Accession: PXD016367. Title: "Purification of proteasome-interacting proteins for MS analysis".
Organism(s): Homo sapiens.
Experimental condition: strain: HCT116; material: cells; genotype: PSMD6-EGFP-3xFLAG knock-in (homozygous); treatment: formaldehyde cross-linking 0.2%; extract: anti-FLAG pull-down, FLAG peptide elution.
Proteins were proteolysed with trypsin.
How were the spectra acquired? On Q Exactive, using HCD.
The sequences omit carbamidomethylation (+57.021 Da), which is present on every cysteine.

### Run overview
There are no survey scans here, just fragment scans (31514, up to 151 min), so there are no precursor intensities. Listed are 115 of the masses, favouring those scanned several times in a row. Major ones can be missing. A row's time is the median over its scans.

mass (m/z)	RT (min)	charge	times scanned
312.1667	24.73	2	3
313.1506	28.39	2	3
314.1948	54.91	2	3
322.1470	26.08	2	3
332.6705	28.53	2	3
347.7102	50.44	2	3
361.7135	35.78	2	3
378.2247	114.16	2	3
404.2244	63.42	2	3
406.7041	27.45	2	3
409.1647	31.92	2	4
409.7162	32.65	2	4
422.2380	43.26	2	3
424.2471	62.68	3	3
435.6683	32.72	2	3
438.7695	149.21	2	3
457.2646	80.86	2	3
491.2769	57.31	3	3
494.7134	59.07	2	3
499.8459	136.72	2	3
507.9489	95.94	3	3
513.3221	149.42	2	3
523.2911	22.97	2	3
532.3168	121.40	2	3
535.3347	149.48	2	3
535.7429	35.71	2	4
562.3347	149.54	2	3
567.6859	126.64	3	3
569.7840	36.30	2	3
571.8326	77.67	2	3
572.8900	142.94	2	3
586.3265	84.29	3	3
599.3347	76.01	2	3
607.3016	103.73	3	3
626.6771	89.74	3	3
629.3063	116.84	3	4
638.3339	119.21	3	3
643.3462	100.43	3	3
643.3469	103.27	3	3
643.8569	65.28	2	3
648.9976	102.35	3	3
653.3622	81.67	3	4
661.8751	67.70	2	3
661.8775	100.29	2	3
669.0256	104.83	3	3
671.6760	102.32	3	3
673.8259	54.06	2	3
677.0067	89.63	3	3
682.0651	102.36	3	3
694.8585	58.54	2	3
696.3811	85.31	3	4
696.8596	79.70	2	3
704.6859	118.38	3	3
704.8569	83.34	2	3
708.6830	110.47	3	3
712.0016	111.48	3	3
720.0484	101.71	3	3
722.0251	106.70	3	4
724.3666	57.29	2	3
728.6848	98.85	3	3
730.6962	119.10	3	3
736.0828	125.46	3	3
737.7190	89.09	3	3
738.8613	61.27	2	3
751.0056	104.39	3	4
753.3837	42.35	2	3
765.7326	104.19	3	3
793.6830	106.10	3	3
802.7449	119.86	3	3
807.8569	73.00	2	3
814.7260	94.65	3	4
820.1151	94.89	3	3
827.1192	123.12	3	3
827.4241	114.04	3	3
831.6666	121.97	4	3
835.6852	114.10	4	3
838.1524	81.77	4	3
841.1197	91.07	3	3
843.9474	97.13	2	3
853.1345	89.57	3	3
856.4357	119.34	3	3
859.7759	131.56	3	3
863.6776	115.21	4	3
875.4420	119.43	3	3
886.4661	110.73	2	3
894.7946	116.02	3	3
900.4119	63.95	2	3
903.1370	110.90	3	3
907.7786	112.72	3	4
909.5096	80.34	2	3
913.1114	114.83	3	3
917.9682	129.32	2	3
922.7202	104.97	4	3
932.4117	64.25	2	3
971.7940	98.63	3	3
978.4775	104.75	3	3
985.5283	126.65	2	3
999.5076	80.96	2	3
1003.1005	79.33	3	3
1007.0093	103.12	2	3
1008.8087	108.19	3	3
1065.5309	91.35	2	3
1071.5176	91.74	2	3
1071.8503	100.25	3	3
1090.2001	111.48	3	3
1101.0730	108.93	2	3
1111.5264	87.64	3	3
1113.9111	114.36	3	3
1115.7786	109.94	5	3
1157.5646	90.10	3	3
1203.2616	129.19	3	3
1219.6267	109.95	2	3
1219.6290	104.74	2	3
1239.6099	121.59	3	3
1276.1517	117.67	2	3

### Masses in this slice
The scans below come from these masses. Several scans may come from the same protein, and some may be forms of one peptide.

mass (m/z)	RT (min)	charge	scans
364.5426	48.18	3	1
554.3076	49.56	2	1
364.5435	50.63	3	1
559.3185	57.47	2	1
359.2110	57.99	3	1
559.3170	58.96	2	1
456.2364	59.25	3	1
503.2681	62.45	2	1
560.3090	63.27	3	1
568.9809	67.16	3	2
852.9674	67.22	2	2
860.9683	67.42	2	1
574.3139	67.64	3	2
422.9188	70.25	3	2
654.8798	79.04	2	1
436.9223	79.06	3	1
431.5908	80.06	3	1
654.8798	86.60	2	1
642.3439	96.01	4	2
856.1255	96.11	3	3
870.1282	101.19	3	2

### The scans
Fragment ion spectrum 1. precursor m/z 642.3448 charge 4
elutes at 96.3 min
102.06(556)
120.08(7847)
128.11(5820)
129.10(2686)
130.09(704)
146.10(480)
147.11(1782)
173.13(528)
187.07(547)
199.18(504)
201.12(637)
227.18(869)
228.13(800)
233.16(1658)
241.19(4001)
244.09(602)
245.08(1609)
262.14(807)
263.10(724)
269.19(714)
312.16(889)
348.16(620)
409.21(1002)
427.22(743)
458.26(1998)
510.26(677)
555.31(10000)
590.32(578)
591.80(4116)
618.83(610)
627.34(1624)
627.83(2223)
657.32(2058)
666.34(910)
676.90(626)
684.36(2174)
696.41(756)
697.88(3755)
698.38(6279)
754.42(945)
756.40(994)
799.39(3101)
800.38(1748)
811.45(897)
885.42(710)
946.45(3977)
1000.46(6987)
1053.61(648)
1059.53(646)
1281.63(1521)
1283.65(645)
Putative IDs:
- KFHGILDQGEGVLIIFDEPPVDK [99%]
Source protein: 26S proteasome non-ATPase regulatory subunit 11 (PSMD11, O00231)
Peak assignments: 102.06 imm. E, 120.08 imm. F, 129.10 y1-H2O, 130.09 y1-NH3, 147.11 y1, 187.07 int. GE, 199.18 int. IL-CO, 227.18 int. IL, 244.09 int. DQ, 245.08 int. DE, 262.14 y2, 263.10 int. FD, 312.16 int. PVD, 409.21 int. PPVD, 458.26 y4, 555.31 y5, 591.80 b11^2, 666.34 y6-H2O, 684.36 y6, 696.41 b6, 697.88 b13^2, 698.38 b13^2 13C, 754.42 b14^2, 799.39 y7, 811.45 b7, 946.45 y8, 1059.53 y9

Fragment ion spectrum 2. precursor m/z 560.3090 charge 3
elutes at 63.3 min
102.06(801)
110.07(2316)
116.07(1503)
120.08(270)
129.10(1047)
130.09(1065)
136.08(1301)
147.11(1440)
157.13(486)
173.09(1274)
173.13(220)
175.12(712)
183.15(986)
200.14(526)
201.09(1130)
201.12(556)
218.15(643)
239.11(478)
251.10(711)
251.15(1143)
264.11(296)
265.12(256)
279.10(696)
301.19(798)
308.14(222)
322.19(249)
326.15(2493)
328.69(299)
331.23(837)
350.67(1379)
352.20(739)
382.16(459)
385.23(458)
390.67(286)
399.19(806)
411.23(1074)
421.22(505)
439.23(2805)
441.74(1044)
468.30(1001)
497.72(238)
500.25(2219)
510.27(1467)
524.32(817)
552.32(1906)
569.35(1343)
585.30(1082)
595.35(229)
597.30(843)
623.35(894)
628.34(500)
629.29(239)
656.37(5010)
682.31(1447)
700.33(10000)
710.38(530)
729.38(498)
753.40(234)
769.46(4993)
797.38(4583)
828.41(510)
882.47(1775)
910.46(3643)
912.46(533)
Putative IDs:
- AELRDDPIISTHLAK [99%]
Source protein: 26S proteasome non-ATPase regulatory subunit 11 (PSMD11, O00231)
Peak assignments: 102.06 imm. E, 110.07 imm. H, 129.10 y1-H2O, 130.09 y1-NH3, 147.11 y1, 173.09 a2, 200.14 y2-H2O, 201.09 b2, 201.12 y2-NH3, 218.15 y2, 239.11 int. TH, 251.15 int. HL, 308.14 int. STH-H2O, 322.19 int. HLA, 326.15 int. STH, 328.69 y6^2, 331.23 y3, 350.67 b6^2, 352.20 int. THL, 385.23 y7^2, 399.19 b7^2, 439.23 int. ISTH, 468.30 y4, 500.25 int. LRDD, 552.32 y5-NH3, 569.35 y5, 585.30 b5, 656.37 y6, 700.33 b6, 769.46 y7, 797.38 b7, 882.47 a8, 910.46 b8

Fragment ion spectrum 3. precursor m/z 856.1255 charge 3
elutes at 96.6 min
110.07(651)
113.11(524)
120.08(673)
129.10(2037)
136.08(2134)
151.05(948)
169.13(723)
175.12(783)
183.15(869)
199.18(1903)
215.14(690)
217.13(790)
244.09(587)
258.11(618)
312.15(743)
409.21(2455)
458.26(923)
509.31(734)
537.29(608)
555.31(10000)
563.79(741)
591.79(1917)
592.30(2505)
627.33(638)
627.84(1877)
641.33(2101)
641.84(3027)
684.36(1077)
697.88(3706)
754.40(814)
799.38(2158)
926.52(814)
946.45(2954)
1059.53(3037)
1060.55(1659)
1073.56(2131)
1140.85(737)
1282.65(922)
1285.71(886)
Same neutral mass as scan 1, at another charge and at about the same time. The peaks in common include that scan's b11^2, b13^2, y4, y5, y6, y7, y8 and y9.
Putative IDs:
- KFHGILDQGEGVLIIFDEPPVDK [90%]
Source protein: 26S proteasome non-ATPase regulatory subunit 11 (PSMD11, O00231)
Peak assignments: 110.07 imm. H, 120.08 imm. F, 129.10 y1-H2O, 244.09 int. DQ, 312.15 int. PVD, 409.21 int. PPVD, 458.26 y4, 555.31 y5, 591.79 b11^2, 592.30 b11^2 13C, 641.33 b12^2, 641.84 b12^2 13C, 684.36 y6, 697.88 b13^2, 799.38 y7, 946.45 y8, 1059.53 y9, 1285.71 y11

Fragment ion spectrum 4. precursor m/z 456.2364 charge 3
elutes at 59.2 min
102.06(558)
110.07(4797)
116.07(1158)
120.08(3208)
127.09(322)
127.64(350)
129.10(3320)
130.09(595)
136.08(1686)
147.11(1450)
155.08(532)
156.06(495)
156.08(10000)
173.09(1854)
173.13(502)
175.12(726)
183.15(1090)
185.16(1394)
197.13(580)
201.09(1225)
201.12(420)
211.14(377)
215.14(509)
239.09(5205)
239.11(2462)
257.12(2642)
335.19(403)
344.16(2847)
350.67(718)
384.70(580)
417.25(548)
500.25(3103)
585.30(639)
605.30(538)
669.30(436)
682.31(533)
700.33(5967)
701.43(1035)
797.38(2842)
Relative to scan 2, this peptide measures about 312.22 Da lighter. Recurring here: scan 2's b2, b5, b6, b6^2 and b7. Moved by the same mass: scan 2's y4 to 156.08 (y1 here), y5 to 257.12 (y2 here), y6 to 344.16 (y3 here).
Putative IDs:
- AELRDDPIISTH [99%]
Source protein: 26S proteasome non-ATPase regulatory subunit 11 (PSMD11, O00231)
Peak assignments: 102.06 imm. E, 110.07 imm. H, 156.08 y1, 173.09 a2, 173.13 int. IS-CO, 183.15 int. PI-CO, 201.09 b2, 201.12 int. IS, 211.14 int. PI, 239.11 y2-H2O, 257.12 y2, 344.16 y3, 350.67 b6^2, 500.25 int. LRDD, 585.30 b5, 700.33 b6, 797.38 b7

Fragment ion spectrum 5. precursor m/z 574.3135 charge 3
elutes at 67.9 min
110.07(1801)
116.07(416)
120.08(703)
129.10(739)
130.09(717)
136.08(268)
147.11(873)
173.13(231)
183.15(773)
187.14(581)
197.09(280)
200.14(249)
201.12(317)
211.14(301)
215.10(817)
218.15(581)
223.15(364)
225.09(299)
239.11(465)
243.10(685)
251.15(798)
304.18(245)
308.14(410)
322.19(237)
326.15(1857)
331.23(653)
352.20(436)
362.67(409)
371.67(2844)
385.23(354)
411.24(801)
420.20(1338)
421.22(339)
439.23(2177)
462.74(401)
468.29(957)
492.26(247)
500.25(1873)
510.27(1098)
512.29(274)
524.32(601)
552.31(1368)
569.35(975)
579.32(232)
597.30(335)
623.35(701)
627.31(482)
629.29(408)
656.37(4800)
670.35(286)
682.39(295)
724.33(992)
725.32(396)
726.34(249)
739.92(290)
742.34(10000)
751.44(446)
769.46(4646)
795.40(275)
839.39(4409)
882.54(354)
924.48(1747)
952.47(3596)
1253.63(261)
Compared with scan 2, the neutral mass is about 42.01 Da heavier. Recurring here: scan 2's y1, y2, y3, y4, y5, y6, y7 and y7^2. Shifted by that mass, divided by the ion's charge: that scan's b2 to 243.10, b5 to 627.31, b6 to 742.34, b6^2 to 371.67, b7 to 839.39.
Putative IDs:
- [+42.0106]-AELRDDPIISTHLAK [90%]
Source protein: 26S proteasome non-ATPase regulatory subunit 11 (PSMD11, O00231)
Peak assignments: 110.07 imm. H, 129.10 y1-H2O, 130.09 y1-NH3, 147.11 y1, 183.15 int. PI-CO, 200.14 y2-H2O, 201.12 y2-NH3, 211.14 int. PI, 215.10 a2, 218.15 y2, 223.15 int. HL-CO, 225.09 b2-H2O, 239.11 int. TH, 243.10 b2, 251.15 int. HL, 308.14 int. STH-H2O, 322.19 int. HLA, 326.15 int. STH, 331.23 y3, 352.20 int. THL, 362.67 b6-H2O^2, 371.67 b6^2, 385.23 y7^2, 420.20 b7^2, 439.23 int. ISTH, 468.29 y4, 500.25 int. LRDD, 512.29 b4, 552.31 y5-NH3, 569.35 y5, 627.31 b5, 656.37 y6, 724.33 b6-H2O, 739.92 y13^2, 742.34 b6, 769.46 y7, 839.39 b7, 882.54 y8, 924.48 a8, 952.47 b8, 1253.63 b11

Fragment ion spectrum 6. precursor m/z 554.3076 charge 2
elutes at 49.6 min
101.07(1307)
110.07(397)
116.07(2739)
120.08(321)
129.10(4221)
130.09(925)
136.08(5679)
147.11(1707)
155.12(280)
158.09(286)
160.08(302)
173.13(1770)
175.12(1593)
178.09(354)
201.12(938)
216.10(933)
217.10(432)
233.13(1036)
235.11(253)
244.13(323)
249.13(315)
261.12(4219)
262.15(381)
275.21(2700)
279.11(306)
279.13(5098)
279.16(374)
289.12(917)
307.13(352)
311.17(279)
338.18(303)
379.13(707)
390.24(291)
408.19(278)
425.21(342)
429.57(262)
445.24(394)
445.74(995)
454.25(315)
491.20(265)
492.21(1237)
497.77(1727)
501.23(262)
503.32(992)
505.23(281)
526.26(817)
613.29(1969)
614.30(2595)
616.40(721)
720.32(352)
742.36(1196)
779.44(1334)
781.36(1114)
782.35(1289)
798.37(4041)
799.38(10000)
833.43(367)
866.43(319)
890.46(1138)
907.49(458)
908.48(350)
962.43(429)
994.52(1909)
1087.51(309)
Putative IDs:
- LSQM[+31.9898]ILDKK [90%]
Source protein: 26S proteasome non-ATPase regulatory subunit 11 (PSMD11, O00231)
Peak assignments: 101.07 imm. Q, 129.10 y1-H2O, 130.09 y1-NH3, 147.11 y1, 173.13 a2, 201.12 b2, 275.21 y2, 311.17 b3-H2O, 379.13 int. SQM[+31.9898], 390.24 y3, 445.24 y7-H2O^2, 445.74 y7-NH3^2, 454.25 y7^2, 492.21 b4, 497.77 y8^2, 503.32 y4, 505.23 int. M[+31.9898]ILD, 616.40 y5, 779.44 y6, 890.46 y7-NH3, 907.49 y7, 994.52 y8

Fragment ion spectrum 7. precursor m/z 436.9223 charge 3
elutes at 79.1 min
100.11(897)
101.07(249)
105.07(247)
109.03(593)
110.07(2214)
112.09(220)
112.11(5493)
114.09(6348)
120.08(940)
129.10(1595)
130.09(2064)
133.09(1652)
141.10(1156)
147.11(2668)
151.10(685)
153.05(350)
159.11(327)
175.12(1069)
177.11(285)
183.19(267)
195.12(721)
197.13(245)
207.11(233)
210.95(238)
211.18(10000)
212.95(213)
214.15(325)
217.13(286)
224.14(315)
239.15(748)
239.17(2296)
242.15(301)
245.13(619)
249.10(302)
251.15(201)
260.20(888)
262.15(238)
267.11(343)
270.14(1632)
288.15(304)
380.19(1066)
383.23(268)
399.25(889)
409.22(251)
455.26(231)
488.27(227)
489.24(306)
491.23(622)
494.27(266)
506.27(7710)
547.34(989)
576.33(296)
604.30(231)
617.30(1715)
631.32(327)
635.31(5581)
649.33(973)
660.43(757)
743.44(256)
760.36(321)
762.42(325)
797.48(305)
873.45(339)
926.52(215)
Putative IDs:
- [+42.0106]-VQIEHISSLIK [90%]
Source protein: 26S proteasome non-ATPase regulatory subunit 11 (PSMD11, O00231)
Peak assignments: 101.07 imm. Q, 110.07 imm. H, 114.09 a1, 129.10 y1-H2O, 130.09 y1-NH3, 147.11 y1, 242.15 a2, 260.20 y2, 270.14 b2, 288.15 int. ISS, 380.19 int. IEH, 383.23 b3, 399.25 y7^2, 547.34 y5, 631.32 b5-H2O, 649.33 b5, 660.43 y6, 762.42 b6, 797.48 y7, 926.52 y8

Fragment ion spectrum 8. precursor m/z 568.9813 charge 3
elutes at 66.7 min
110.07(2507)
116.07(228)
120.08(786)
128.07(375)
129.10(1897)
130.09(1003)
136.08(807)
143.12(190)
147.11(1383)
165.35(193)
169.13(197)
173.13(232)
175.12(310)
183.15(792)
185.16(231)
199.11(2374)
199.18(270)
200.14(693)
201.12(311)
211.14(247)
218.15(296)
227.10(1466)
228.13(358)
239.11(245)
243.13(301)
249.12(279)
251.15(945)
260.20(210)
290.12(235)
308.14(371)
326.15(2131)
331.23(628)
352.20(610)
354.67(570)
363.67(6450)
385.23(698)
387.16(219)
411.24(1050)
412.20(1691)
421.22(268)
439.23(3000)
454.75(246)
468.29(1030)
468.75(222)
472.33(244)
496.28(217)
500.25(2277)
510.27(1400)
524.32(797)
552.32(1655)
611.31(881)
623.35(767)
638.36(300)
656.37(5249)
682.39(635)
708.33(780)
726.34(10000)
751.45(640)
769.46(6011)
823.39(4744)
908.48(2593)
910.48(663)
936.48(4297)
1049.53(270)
Against scan 2, the neutral mass is about 26.02 Da heavier. Recurring here: that scan's y1, y2, y3, y4, y6, y7 and y7^2. Shifted by that mass, divided by the ion's charge: that scan's b2 to 227.10, b5 to 611.31, b6 to 726.34, b6^2 to 363.67, b7 to 823.39.
Putative IDs:
- [+26.0157]-AELRDDPIISTHLAK [90%]
Source protein: 26S proteasome non-ATPase regulatory subunit 11 (PSMD11, O00231)
Peak assignments: 110.07 imm. H, 129.10 y1-H2O, 130.09 y1-NH3, 147.11 y1, 183.15 int. PI-CO, 199.11 a2, 200.14 y2-H2O, 201.12 y2-NH3, 211.14 int. PI, 218.15 y2, 227.10 b2, 239.11 int. TH, 243.13 int. EL, 251.15 int. HL, 308.14 int. STH-H2O, 326.15 int. STH, 331.23 y3, 352.20 int. THL, 354.67 b6-H2O^2, 363.67 b6^2, 385.23 y7^2, 387.16 int. RDD, 412.20 b7^2, 439.23 int. ISTH, 468.29 y4, 468.75 b8^2, 500.25 int. LRDD, 552.32 y5-NH3, 611.31 b5, 638.36 y6-H2O, 656.37 y6, 708.33 b6-H2O, 726.34 b6, 751.45 y7-H2O, 769.46 y7, 823.39 b7, 908.48 a8, 936.48 b8

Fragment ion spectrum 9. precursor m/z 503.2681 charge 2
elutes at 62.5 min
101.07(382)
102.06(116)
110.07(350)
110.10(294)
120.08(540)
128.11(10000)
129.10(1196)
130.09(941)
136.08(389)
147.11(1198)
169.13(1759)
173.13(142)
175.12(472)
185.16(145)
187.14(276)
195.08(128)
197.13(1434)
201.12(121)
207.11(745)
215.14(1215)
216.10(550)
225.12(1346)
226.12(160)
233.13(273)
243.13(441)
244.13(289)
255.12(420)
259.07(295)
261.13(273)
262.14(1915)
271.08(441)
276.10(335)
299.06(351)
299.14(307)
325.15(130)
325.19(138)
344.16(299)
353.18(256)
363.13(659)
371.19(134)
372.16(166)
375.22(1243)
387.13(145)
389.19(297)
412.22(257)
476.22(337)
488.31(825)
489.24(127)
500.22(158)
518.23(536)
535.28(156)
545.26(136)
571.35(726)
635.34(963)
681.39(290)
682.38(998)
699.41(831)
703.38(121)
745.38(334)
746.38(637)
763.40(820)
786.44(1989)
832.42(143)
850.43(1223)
Putative IDs:
- [+42.0106]-LSQM[+15.9949]ILDK [85%]
Source protein: 26S proteasome non-ATPase regulatory subunit 11 (PSMD11, O00231)
Peak assignments: 101.07 imm. Q, 128.11 a1, 129.10 y1-H2O, 130.09 y1-NH3, 147.11 y1, 215.14 a2, 216.10 int. SQ, 225.12 b2-H2O, 233.13 int. M[+15.9949]I-CO, 243.13 b2, 244.13 y2-H2O, 261.13 int. M[+15.9949]I, 262.14 y2, 276.10 int. QM[+15.9949], 353.18 b3-H2O, 363.13 int. SQM[+15.9949], 375.22 y3, 389.19 int. QM[+15.9949]I, 476.22 int. SQM[+15.9949]I, 488.31 y4, 489.24 int. M[+15.9949]ILD, 500.22 b4-H2O, 518.23 b4, 571.35 y5-CH4SO, 635.34 y5, 699.41 y6-CH4SO, 745.38 y6-H2O, 746.38 y6-NH3, 763.40 y6, 786.44 y7-CH4SO, 832.42 y7-H2O, 850.43 y7

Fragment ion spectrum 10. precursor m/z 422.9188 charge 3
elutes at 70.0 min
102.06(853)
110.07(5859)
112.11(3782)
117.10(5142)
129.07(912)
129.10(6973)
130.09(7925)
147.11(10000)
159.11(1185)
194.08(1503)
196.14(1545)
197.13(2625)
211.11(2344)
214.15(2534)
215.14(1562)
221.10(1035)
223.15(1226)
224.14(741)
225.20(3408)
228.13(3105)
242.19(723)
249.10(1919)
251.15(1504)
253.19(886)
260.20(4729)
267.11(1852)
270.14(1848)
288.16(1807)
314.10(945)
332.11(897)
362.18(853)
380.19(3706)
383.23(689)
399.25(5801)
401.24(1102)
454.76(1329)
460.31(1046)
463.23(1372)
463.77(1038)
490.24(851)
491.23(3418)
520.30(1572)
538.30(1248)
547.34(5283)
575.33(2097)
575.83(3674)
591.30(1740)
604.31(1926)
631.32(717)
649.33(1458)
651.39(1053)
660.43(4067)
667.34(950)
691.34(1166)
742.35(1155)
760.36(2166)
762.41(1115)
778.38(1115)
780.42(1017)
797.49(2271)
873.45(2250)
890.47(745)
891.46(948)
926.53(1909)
Compared with scan 7, the neutral mass is about 42.01 Da lighter. Shared peaks include scan 7's y1, y2, y5, y6, y7, y7^2 and y8. Moved by the same mass: scan 7's b2 to 228.13.
Putative IDs:
- VQIEHISSLIK [99%]
Source protein: 26S proteasome non-ATPase regulatory subunit 11 (PSMD11, O00231)
Peak assignments: 102.06 imm. E, 110.07 imm. H, 129.10 y1-H2O, 130.09 y1-NH3, 147.11 y1, 211.11 b2-NH3, 223.15 int. HI-CO, 228.13 b2, 242.19 y2-H2O, 249.10 int. EH-H2O, 251.15 int. HI, 260.20 y2, 267.11 int. EH, 270.14 int. ISS-H2O, 288.16 int. ISS, 362.18 int. IEH-H2O, 380.19 int. IEH, 399.25 y7^2, 401.24 int. ISSL, 454.76 y8-H2O^2, 460.31 y4, 463.77 y8^2, 547.34 y5, 575.33 y10-H2O^2, 575.83 y10-NH3^2, 660.43 y6, 797.49 y7, 926.53 y8

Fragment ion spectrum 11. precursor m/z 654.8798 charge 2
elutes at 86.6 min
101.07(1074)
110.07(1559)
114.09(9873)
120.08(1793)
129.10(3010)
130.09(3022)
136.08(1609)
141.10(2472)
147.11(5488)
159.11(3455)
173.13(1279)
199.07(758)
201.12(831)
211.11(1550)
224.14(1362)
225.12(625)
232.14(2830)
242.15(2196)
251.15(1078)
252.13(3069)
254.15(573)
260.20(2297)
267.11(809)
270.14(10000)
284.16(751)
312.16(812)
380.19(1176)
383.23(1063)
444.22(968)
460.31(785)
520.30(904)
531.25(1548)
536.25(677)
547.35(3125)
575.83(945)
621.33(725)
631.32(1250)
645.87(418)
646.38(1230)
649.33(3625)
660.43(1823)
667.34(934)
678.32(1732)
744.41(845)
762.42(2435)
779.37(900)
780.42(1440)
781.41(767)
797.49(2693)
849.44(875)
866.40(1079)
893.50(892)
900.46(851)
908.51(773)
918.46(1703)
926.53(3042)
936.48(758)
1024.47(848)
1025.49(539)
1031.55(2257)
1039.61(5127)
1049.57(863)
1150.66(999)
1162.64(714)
Same neutral mass as scan 7, in a different charge state, but 8 min later. The peaks in common include that scan's b5, b6, y1, y2, y5, y6, y7 and y8.
Putative IDs:
- [+42.0106]-VQIEHISSLIK [85%]
Source protein: 26S proteasome non-ATPase regulatory subunit 11 (PSMD11, O00231)
Peak assignments: 101.07 imm. Q, 110.07 imm. H, 114.09 a1, 129.10 y1-H2O, 130.09 y1-NH3, 147.11 y1, 173.13 int. IS-CO, 201.12 int. IS, 242.15 a2, 251.15 int. HI, 252.13 b2-H2O, 260.20 y2, 267.11 int. EH, 270.14 b2, 380.19 int. IEH, 383.23 b3, 460.31 y4, 520.30 y9^2, 547.35 y5, 575.83 y10-NH3^2, 621.33 a5, 631.32 b5-H2O, 645.87 precursor-H2O^2, 649.33 b5, 660.43 y6, 744.41 b6-H2O, 762.42 b6, 797.49 y7, 849.44 b7, 908.51 y8-H2O, 918.46 b8-H2O, 926.53 y8, 936.48 b8, 1031.55 b9-H2O, 1039.61 y9, 1049.57 b9, 1150.66 y10-NH3, 1162.64 b10

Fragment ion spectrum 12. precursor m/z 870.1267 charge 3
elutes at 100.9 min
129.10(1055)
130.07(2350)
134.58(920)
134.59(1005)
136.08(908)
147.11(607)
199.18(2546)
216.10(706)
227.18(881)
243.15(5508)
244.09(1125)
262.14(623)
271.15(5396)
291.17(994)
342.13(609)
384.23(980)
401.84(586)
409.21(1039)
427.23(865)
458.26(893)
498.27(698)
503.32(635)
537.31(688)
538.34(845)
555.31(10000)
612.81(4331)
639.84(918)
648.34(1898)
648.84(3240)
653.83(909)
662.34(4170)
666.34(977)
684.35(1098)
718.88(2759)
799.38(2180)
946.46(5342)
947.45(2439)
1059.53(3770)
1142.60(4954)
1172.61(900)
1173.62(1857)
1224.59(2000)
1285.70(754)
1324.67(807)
Relative to scan 3, the neutral mass is about 42.00 Da heavier. The peaks in common include that scan's y4, y5, y6, y7, y8, y9 and y11. Shifted by that mass, divided by the ion's charge: scan 3's b11^2 to 612.81, b12^2 to 662.34, b13^2 to 718.88.
Putative IDs:
- [+42.0106]-KFHGILDQGEGVLIIFDEPPVDK [65%]
Source protein: 26S proteasome non-ATPase regulatory subunit 11 (PSMD11, O00231), if the peptide is right
Peak assignments: 129.10 y1-H2O, 147.11 y1, 199.18 int. IL-CO, 216.10 int. DQ-CO, 227.18 int. IL, 244.09 int. DQ, 262.14 y2, 342.13 int. DEP, 409.21 int. PPVD, 427.23 b7^2, 458.26 y4, 537.31 y5-H2O, 555.31 y5, 612.81 b11^2, 653.83 b12-NH3^2, 662.34 b12^2, 666.34 y6-H2O, 684.35 y6, 718.88 b13^2, 799.38 y7, 946.46 y8, 1059.53 y9, 1172.61 y10, 1224.59 b11, 1285.70 y11

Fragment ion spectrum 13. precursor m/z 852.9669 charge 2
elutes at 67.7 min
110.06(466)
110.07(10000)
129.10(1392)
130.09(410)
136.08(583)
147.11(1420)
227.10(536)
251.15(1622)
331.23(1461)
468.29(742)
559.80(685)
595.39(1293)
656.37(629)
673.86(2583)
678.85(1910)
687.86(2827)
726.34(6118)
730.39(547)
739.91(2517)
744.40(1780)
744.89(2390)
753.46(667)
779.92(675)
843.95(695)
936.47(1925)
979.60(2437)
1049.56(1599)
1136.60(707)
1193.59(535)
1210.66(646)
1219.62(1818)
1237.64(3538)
The same neutral mass as scan 8, in a different charge state. Shared peaks include scan 8's b2, b6, b8, y1, y3, y4 and y6.
Putative IDs:
- [+26.0157]-AELRDDPIISTHLAK [75%]
Source protein: 26S proteasome non-ATPase regulatory subunit 11 (PSMD11, O00231), if the peptide is right
Peak assignments: 110.07 imm. H, 129.10 y1-H2O, 130.09 y1-NH3, 147.11 y1, 227.10 b2, 251.15 int. HL, 331.23 y3, 468.29 y4, 559.80 b10-H2O^2, 656.37 y6, 678.85 b12-H2O^2, 687.86 b12^2, 726.34 b6, 739.91 y13^2, 744.40 b13^2, 779.92 b14^2, 843.95 precursor-H2O^2, 936.47 b8, 979.60 y9, 1049.56 b9, 1136.60 b10, 1219.62 b11-H2O, 1237.64 b11

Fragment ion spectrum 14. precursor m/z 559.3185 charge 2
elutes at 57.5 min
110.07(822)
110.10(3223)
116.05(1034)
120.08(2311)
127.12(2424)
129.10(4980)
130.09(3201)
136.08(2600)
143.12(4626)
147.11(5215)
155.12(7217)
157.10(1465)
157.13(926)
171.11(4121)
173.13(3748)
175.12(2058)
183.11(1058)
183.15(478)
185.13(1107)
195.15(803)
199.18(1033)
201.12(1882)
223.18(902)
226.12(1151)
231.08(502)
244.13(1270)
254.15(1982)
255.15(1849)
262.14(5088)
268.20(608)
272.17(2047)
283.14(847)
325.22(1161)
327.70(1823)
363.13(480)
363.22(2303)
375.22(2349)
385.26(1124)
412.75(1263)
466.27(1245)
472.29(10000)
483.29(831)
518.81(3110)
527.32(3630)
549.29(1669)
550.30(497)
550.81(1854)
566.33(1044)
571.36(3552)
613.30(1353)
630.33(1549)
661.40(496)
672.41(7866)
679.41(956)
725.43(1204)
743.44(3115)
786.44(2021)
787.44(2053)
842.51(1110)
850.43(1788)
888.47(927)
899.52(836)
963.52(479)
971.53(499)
Against scan 9, the neutral mass is about 112.10 Da heavier. The peaks in common include that scan's y1, y2, y3 and y7. Moved by the same mass: scan 9's b4 to 630.33 (b5 here).
Putative IDs:
- [+26.0157]-KLSQM[+15.9949]ILDK [85%]
Source protein: 26S proteasome non-ATPase regulatory subunit 11 (PSMD11, O00231)
Peak assignments: 127.12 a1, 129.10 y1-H2O, 130.09 y1-NH3, 147.11 y1, 155.12 b1, 244.13 y2-H2O, 262.14 y2, 268.20 b2, 363.13 int. SQM[+15.9949], 375.22 y3, 466.27 b4-NH3, 483.29 b4, 527.32 precursor-CH4SO^2, 550.81 precursor-NH3^2, 566.33 b5-CH4SO, 613.30 b5-NH3, 630.33 b5, 679.41 b6-CH4SO, 786.44 y7-CH4SO, 787.44 y7-CH4SO 13C, 850.43 y7, 899.52 y8-CH4SO, 963.52 y8, 971.53 b8

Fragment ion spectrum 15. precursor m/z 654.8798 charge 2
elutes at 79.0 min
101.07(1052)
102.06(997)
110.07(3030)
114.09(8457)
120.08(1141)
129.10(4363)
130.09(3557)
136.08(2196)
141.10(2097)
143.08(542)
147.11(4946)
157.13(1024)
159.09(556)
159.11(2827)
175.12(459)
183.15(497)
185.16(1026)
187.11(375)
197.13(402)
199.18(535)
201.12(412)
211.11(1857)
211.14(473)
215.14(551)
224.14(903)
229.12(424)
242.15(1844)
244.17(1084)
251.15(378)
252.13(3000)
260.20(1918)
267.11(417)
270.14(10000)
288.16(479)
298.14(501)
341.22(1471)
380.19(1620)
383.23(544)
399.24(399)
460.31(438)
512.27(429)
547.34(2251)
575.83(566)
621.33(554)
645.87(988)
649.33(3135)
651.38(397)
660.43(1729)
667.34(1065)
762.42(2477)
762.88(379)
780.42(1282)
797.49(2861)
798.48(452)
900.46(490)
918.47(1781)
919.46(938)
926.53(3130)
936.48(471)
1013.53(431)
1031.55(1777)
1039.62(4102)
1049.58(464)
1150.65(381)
Same precursor as scan 11, but 8 min earlier. Recurring here: scan 11's y1, y2, y4, y5, y6, y7, y8 and y9.
Putative IDs:
- [+42.0106]-VQIEHISSLIK [90%]
Source protein: 26S proteasome non-ATPase regulatory subunit 11 (PSMD11, O00231)
Peak assignments: 101.07 imm. Q, 102.06 imm. E, 110.07 imm. H, 114.09 a1, 129.10 y1-H2O, 130.09 y1-NH3, 147.11 y1, 201.12 int. IS, 242.15 a2, 251.15 int. HI, 252.13 b2-H2O, 260.20 y2, 267.11 int. EH, 270.14 b2, 288.16 int. ISS, 380.19 int. IEH, 383.23 b3, 399.24 y7^2, 460.31 y4, 512.27 b4, 547.34 y5, 575.83 y10-NH3^2, 621.33 a5, 645.87 precursor-H2O^2, 649.33 b5, 660.43 y6, 762.42 b6, 797.49 y7, 918.47 b8-H2O, 919.46 b8-NH3, 926.53 y8, 936.48 b8, 1031.55 b9-H2O, 1039.62 y9, 1049.58 b9, 1150.65 y10-NH3

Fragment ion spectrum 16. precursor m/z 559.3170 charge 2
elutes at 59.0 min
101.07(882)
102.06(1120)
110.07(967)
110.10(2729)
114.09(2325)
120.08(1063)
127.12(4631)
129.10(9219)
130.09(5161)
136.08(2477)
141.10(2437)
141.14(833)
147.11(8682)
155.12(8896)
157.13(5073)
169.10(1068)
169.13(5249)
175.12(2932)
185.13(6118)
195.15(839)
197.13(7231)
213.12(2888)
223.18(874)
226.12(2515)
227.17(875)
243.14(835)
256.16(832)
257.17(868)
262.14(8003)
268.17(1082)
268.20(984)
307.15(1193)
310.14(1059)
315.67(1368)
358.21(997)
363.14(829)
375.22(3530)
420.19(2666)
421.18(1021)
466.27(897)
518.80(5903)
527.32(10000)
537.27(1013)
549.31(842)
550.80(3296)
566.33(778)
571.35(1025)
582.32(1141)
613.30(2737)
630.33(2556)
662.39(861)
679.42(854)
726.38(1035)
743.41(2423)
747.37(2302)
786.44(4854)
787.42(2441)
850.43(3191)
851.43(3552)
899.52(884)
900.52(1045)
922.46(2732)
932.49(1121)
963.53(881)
The same precursor as scan 14. The peaks in common include scan 14's b1, b2, b5, y1, y2, y3 and y7.
Putative IDs:
- [+26.0157]-KLSQM[+15.9949]ILDK [85%]
Source protein: 26S proteasome non-ATPase regulatory subunit 11 (PSMD11, O00231)
Peak assignments: 101.07 imm. Q, 127.12 a1, 129.10 y1-H2O, 130.09 y1-NH3, 147.11 y1, 155.12 b1, 262.14 y2, 268.20 b2, 307.15 b5-NH3^2, 315.67 b5^2, 363.14 int. SQM[+15.9949], 375.22 y3, 466.27 b4-NH3, 527.32 precursor-CH4SO^2, 550.80 precursor-NH3^2, 566.33 b5-CH4SO, 571.35 y5-CH4SO, 613.30 b5-NH3, 630.33 b5, 679.42 b6-CH4SO, 726.38 b6-NH3, 743.41 b6, 786.44 y7-CH4SO, 850.43 y7, 899.52 y8-CH4SO

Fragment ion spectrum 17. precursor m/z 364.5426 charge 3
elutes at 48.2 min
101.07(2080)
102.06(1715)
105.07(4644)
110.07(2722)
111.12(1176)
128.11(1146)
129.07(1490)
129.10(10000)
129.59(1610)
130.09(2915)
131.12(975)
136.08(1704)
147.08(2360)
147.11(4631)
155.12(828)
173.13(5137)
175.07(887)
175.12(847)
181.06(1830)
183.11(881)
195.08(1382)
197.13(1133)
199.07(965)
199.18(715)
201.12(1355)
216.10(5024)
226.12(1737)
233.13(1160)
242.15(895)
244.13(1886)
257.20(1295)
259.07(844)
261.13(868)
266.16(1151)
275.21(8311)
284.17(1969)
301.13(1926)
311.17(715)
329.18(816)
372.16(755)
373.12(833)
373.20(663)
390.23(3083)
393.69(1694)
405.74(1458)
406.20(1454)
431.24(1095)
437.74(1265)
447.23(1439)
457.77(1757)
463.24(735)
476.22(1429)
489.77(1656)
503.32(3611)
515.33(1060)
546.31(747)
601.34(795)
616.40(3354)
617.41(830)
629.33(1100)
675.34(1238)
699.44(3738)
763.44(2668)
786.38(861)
Relative to scan 6, this peptide measures about 15.99 Da lighter. The peaks in common include scan 6's b2, y1, y2, y3, y4 and y5. Shifted by that mass, divided by the ion's charge: scan 6's b4 to 476.22, y6 to 763.44, y8^2 to 489.77.
Putative IDs:
- LSQM[+15.9949]ILDKK [99%]
Source protein: 26S proteasome non-ATPase regulatory subunit 11 (PSMD11, O00231)
Peak assignments: 101.07 imm. Q, 129.10 y1-H2O, 129.59 y2-NH3^2, 130.09 y1-NH3, 147.11 y1, 173.13 a2, 183.11 b2-H2O, 201.12 b2, 257.20 y2-H2O, 275.21 y2, 311.17 b3-H2O, 329.18 b3, 373.20 y3-NH3, 390.23 y3, 437.74 y7-NH3^2, 457.77 y8-CH4SO^2, 476.22 b4, 489.77 y8^2, 503.32 y4, 546.31 precursor^2, 616.40 y5, 699.44 y6-CH4SO, 763.44 y6

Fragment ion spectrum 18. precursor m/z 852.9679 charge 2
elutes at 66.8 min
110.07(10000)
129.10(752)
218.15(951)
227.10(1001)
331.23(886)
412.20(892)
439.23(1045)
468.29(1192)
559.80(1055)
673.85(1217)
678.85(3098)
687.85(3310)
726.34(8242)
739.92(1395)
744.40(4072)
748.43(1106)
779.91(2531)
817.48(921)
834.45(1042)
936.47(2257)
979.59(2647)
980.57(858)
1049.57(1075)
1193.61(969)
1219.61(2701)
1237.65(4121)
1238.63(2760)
The same neutral mass as scan 8, at another charge and at about the same time. Shared peaks include scan 8's b2, b6, b7^2, b8, y2, y3 and y4.
Putative IDs:
- [+26.0157]-AELRDDPIISTHLAK [80%]
Source protein: 26S proteasome non-ATPase regulatory subunit 11 (PSMD11, O00231), if the peptide is right
Peak assignments: 110.07 imm. H, 129.10 y1-H2O, 218.15 y2, 227.10 b2, 331.23 y3, 412.20 b7^2, 439.23 int. ISTH, 468.29 y4, 559.80 b10-H2O^2, 678.85 b12-H2O^2, 687.85 b12^2, 726.34 b6, 739.92 y13^2, 744.40 b13^2, 779.91 b14^2, 936.47 b8, 979.59 y9, 1049.57 b9, 1219.61 b11-H2O, 1237.65 b11

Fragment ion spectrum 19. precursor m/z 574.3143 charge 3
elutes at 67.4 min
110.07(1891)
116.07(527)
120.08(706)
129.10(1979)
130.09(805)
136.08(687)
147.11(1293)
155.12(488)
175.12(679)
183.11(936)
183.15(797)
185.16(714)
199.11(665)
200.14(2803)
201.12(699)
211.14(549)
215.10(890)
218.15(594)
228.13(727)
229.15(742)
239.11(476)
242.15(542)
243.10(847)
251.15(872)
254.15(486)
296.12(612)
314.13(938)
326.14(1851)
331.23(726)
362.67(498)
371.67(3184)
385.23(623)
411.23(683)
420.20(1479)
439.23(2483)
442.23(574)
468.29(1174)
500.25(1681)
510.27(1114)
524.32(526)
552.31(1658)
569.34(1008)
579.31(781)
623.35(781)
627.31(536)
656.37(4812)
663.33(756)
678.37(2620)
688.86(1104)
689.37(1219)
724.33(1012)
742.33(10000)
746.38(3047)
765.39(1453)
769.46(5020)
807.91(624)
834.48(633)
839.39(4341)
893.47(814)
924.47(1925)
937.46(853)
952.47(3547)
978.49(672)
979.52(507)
The same precursor as scan 5. Recurring here: scan 5's y1, y2, y3, y4, y5, y6, y7 and y7^2.
Putative IDs:
- [+42.0106]-AELRDDPIISTHLAK [85%]
Source protein: 26S proteasome non-ATPase regulatory subunit 11 (PSMD11, O00231)
Peak assignments: 110.07 imm. H, 129.10 y1-H2O, 130.09 y1-NH3, 147.11 y1, 183.15 int. PI-CO, 200.14 y2-H2O, 201.12 y2-NH3, 211.14 int. PI, 215.10 a2, 218.15 y2, 239.11 int. TH, 243.10 b2, 251.15 int. HL, 326.14 int. STH, 331.23 y3, 362.67 b6-H2O^2, 371.67 b6^2, 385.23 y7^2, 420.20 b7^2, 439.23 int. ISTH, 468.29 y4, 500.25 int. LRDD, 552.31 y5-NH3, 569.34 y5, 627.31 b5, 656.37 y6, 724.33 b6-H2O, 742.33 b6, 769.46 y7, 839.39 b7, 924.47 a8, 952.47 b8

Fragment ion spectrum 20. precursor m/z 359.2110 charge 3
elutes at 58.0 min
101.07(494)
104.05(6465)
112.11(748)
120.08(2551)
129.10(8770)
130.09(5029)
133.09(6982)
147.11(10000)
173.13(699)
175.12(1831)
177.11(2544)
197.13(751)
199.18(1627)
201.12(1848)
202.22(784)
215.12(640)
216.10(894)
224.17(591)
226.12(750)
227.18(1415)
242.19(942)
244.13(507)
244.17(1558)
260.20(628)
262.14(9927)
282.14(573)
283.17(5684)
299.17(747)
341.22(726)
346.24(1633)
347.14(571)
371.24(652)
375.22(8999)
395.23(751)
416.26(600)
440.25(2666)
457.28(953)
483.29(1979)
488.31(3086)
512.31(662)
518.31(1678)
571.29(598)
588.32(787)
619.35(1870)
Against scan 16, the neutral mass is about 42.01 Da lighter. The peaks in common include scan 16's y1, y2 and y3. Shifted by that mass: scan 16's b5 to 588.32.
Putative IDs:
- KLSQMILDK [99%]
Source protein: 26S proteasome non-ATPase regulatory subunit 11 (PSMD11, O00231)
Peak assignments: 101.07 imm. Q, 104.05 imm. M, 129.10 y1-H2O, 130.09 y1-NH3, 147.11 y1, 173.13 int. LS-CO, 199.18 int. IL-CO, 201.12 int. LS, 216.10 int. SQ, 224.17 b2-H2O, 227.18 int. IL, 242.19 b2, 244.13 y2-H2O, 262.14 y2, 375.22 y3, 440.25 b4-NH3, 457.28 b4, 488.31 y4, 571.29 b5-NH3, 588.32 b5, 619.35 y5

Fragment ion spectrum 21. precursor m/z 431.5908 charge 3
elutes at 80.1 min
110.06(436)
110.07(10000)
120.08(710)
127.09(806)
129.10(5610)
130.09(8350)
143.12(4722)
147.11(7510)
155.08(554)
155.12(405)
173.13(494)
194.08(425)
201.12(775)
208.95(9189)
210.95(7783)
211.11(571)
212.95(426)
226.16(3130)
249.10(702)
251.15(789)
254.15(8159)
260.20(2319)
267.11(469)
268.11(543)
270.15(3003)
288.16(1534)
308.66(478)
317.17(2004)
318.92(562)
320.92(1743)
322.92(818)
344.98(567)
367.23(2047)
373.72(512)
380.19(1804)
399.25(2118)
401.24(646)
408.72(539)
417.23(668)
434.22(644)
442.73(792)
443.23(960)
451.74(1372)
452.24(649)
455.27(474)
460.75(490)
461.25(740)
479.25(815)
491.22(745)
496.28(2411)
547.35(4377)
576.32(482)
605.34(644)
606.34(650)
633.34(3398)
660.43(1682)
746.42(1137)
Relative to scan 10, this peptide measures about 26.02 Da heavier. The peaks in common include scan 10's y1, y2, y5, y6 and y7^2. Shifted by that mass: that scan's b2 to 254.15.
Putative IDs:
- [+26.0157]-VQIEHISSLIK [90%]
Source protein: 26S proteasome non-ATPase regulatory subunit 11 (PSMD11, O00231)
Peak assignments: 110.07 imm. H, 129.10 y1-H2O, 130.09 y1-NH3, 147.11 y1, 173.13 int. IS-CO, 201.12 int. IS, 226.16 a2, 249.10 int. EH-H2O, 251.15 int. HI, 254.15 b2, 260.20 y2, 267.11 int. EH, 270.15 int. ISS-H2O, 288.16 int. ISS, 308.66 b5-NH3^2, 317.17 b5^2, 367.23 b3, 373.72 b6^2, 380.19 int. IEH, 399.25 y7^2, 401.24 int. ISSL, 417.23 b7^2, 451.74 b8-H2O^2, 452.24 b8-NH3^2, 460.75 b8^2, 479.25 b4-NH3, 496.28 b4, 547.35 y5, 605.34 a5, 633.34 b5, 660.43 y6, 746.42 b6

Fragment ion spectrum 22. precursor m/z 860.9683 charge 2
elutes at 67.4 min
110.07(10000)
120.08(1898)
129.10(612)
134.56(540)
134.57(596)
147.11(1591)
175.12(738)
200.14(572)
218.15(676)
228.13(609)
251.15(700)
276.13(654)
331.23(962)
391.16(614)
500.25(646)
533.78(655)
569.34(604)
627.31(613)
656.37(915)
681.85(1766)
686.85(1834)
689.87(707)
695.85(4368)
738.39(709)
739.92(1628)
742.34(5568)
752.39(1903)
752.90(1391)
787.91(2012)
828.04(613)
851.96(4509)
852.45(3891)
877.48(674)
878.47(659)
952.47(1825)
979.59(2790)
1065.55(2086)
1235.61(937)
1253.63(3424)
Same neutral mass as scan 19, in a different charge state and at about the same time. Recurring here: that scan's b5, b6, b8, y1, y2, y3, y5 and y6.
Putative IDs:
- [+42.0106]-AELRDDPIISTHLAK [75%]
Source protein: 26S proteasome non-ATPase regulatory subunit 11 (PSMD11, O00231), if the peptide is right
Peak assignments: 110.07 imm. H, 129.10 y1-H2O, 147.11 y1, 200.14 y2-H2O, 218.15 y2, 251.15 int. HL, 331.23 y3, 569.34 y5, 627.31 b5, 656.37 y6, 686.85 b12-H2O^2, 695.85 b12^2, 739.92 y13^2, 742.34 b6, 752.39 b13^2, 787.91 b14^2, 851.96 precursor-H2O^2, 852.45 precursor-NH3^2, 952.47 b8, 979.59 y9, 1065.55 b9, 1235.61 b11-H2O, 1253.63 b11

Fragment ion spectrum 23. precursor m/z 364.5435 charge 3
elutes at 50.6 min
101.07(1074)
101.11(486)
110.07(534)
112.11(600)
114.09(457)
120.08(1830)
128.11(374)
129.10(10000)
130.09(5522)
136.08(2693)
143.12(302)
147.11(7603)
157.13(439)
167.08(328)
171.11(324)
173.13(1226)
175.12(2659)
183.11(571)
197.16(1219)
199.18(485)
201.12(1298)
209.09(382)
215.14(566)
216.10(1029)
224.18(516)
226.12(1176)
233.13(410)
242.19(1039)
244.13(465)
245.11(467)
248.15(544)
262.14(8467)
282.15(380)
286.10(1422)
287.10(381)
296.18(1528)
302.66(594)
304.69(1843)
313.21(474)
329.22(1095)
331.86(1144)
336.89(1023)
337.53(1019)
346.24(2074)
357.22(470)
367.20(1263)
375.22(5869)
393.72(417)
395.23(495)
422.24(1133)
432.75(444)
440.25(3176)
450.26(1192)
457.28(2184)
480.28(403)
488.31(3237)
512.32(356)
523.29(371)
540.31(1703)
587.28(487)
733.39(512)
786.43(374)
Compared with scan 20, this peptide measures about 16.00 Da heavier. Recurring here: scan 20's b2, b4, y1, y2, y3 and y4.
Putative IDs:
- KLSQM[+15.9949]ILDK [99%]
Source protein: 26S proteasome non-ATPase regulatory subunit 11 (PSMD11, O00231)
Peak assignments: 101.07 imm. Q, 101.11 a1, 129.10 y1-H2O, 130.09 y1-NH3, 147.11 y1, 173.13 int. LS-CO, 183.11 int. LS-H2O, 201.12 int. LS, 216.10 int. SQ, 224.18 b2-H2O, 242.19 b2, 244.13 y2-H2O, 245.11 y2-NH3, 262.14 y2, 302.66 b5^2, 329.22 b3, 357.22 y3-H2O, 375.22 y3, 440.25 b4-NH3, 457.28 b4, 488.31 y4, 540.31 b5-CH4SO, 587.28 b5-NH3

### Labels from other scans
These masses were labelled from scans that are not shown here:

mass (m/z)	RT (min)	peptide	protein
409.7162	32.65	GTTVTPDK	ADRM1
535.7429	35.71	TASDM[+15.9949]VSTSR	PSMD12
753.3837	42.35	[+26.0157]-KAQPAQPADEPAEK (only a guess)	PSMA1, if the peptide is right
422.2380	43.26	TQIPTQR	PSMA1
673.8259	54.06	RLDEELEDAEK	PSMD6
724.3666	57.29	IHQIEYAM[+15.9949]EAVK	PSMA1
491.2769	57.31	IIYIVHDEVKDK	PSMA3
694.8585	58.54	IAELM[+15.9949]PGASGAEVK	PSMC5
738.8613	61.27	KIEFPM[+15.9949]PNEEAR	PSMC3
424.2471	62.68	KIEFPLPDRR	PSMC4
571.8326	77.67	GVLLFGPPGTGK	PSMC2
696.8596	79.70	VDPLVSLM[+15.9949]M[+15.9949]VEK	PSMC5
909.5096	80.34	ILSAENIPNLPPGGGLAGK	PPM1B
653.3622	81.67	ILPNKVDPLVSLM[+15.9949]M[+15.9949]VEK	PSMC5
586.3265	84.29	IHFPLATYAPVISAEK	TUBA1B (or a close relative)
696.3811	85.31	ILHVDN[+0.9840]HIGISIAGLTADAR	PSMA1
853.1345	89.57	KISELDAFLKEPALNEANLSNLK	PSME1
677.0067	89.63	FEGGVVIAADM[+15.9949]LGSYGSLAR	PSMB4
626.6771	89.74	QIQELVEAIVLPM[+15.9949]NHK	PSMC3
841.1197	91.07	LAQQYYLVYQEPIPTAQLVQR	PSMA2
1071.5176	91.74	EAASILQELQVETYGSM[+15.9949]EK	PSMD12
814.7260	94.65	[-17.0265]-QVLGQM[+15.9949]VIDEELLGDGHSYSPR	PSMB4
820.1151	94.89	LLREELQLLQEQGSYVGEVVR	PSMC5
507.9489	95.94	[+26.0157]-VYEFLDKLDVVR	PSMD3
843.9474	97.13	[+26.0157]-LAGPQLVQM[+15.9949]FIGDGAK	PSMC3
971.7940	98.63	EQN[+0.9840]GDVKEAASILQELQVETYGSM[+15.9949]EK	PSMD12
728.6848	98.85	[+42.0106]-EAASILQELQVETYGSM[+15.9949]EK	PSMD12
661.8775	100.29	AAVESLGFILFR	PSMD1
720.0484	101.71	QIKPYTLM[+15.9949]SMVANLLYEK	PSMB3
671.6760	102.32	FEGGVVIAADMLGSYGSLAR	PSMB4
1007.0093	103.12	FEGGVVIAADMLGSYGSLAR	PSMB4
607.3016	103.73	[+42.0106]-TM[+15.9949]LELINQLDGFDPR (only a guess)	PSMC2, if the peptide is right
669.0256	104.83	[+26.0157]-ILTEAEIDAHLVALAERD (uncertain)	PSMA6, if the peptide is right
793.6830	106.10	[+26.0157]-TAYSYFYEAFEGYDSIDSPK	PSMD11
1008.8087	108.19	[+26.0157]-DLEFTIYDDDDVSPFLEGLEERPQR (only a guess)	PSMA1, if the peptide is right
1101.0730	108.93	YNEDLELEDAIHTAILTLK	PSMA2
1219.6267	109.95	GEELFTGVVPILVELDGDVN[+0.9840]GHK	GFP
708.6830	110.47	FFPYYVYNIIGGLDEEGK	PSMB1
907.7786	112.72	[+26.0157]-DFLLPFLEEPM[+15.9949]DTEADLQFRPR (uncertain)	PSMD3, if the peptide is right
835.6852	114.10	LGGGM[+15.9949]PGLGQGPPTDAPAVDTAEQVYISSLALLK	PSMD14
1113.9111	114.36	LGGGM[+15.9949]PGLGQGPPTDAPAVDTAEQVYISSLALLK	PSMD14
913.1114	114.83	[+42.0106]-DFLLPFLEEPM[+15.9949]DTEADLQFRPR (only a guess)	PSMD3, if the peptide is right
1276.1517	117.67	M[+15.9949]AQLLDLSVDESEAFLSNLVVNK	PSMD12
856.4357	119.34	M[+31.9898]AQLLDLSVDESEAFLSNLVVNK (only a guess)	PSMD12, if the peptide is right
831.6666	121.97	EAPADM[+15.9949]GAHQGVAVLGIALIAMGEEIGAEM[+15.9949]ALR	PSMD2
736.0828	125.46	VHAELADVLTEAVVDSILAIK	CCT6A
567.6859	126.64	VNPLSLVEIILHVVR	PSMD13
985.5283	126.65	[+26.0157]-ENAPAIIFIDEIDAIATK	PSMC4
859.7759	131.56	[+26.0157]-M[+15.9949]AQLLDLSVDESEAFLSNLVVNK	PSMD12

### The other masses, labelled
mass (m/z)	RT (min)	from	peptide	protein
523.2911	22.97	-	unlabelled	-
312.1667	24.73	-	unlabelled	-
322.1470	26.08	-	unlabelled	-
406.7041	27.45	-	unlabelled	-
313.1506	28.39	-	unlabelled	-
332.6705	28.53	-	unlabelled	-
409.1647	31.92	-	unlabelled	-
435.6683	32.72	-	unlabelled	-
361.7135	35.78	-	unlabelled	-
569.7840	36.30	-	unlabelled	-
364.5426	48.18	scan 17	LSQM[+15.9949]ILDKK	PSMD11
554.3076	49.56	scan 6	LSQM[+31.9898]ILDKK	PSMD11
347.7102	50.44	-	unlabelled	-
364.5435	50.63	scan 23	KLSQM[+15.9949]ILDK	PSMD11
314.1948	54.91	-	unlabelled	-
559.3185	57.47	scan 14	[+26.0157]-KLSQM[+15.9949]ILDK	PSMD11
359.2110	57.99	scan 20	KLSQMILDK	PSMD11
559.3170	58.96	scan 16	[+26.0157]-KLSQM[+15.9949]ILDK	PSMD11
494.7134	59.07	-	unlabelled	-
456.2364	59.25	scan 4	AELRDDPIISTH	PSMD11
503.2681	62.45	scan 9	[+42.0106]-LSQM[+15.9949]ILDK	PSMD11
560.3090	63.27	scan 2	AELRDDPIISTHLAK	PSMD11
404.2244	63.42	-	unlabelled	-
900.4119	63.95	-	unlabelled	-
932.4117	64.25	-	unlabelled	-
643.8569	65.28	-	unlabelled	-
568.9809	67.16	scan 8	[+26.0157]-AELRDDPIISTHLAK	PSMD11
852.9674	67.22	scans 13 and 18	[+26.0157]-AELRDDPIISTHLAK (uncertain)	PSMD11, if the peptide is right
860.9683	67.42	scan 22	[+42.0106]-AELRDDPIISTHLAK (uncertain)	PSMD11, if the peptide is right
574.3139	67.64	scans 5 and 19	[+42.0106]-AELRDDPIISTHLAK	PSMD11
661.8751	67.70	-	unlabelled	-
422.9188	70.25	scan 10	VQIEHISSLIK	PSMD11
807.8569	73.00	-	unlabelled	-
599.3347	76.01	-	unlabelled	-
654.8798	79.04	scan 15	[+42.0106]-VQIEHISSLIK	PSMD11
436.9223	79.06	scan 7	[+42.0106]-VQIEHISSLIK	PSMD11
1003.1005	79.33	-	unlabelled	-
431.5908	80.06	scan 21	[+26.0157]-VQIEHISSLIK	PSMD11
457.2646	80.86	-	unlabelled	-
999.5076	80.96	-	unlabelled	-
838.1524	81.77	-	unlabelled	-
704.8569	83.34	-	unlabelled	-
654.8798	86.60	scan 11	[+42.0106]-VQIEHISSLIK	PSMD11
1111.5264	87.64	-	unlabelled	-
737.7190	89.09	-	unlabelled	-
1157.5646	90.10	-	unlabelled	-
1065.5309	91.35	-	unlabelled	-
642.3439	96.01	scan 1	KFHGILDQGEGVLIIFDEPPVDK	PSMD11
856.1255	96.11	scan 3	KFHGILDQGEGVLIIFDEPPVDK	PSMD11
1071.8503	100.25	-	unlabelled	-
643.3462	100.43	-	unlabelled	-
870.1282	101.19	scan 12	[+42.0106]-KFHGILDQGEGVLIIFDEPPVDK (uncertain)	PSMD11, if the peptide is right
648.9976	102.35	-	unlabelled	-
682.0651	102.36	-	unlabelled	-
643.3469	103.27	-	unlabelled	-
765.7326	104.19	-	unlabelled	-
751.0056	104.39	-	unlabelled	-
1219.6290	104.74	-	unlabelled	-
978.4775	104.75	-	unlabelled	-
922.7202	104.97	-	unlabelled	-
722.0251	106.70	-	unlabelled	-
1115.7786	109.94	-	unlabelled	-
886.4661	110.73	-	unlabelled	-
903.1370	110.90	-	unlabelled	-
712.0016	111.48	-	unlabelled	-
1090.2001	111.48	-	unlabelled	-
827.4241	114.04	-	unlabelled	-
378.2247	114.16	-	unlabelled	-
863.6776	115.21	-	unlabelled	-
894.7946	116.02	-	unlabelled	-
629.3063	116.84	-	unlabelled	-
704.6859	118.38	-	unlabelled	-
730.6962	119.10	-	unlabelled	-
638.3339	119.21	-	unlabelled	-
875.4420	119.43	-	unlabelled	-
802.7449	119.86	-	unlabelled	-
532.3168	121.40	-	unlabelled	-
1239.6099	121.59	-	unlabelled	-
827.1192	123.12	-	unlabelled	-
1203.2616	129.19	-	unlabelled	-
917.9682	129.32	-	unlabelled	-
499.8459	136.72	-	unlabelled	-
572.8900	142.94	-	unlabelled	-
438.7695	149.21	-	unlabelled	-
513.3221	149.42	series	likely a PEG-type polymer or detergent, in a series with steps of C2H4O	-
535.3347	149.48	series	likely a PEG-type polymer or detergent, in a series with steps of C2H4O	-
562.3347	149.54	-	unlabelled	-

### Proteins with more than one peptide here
- Scans 1, 2, 3, 4, 5, 6, 7, 8, 9, 10, 11, 14, 15, 16, 17, 19, 20, 21 and 23: 7 peptides of 26S proteasome non-ATPase regulatory subunit 11 (PSMD11, O00231). These scans cover residues 311-325, 345-355 and 364-395 of its 422 residues. Scans 12, 13, 18 and 22 may belong here too.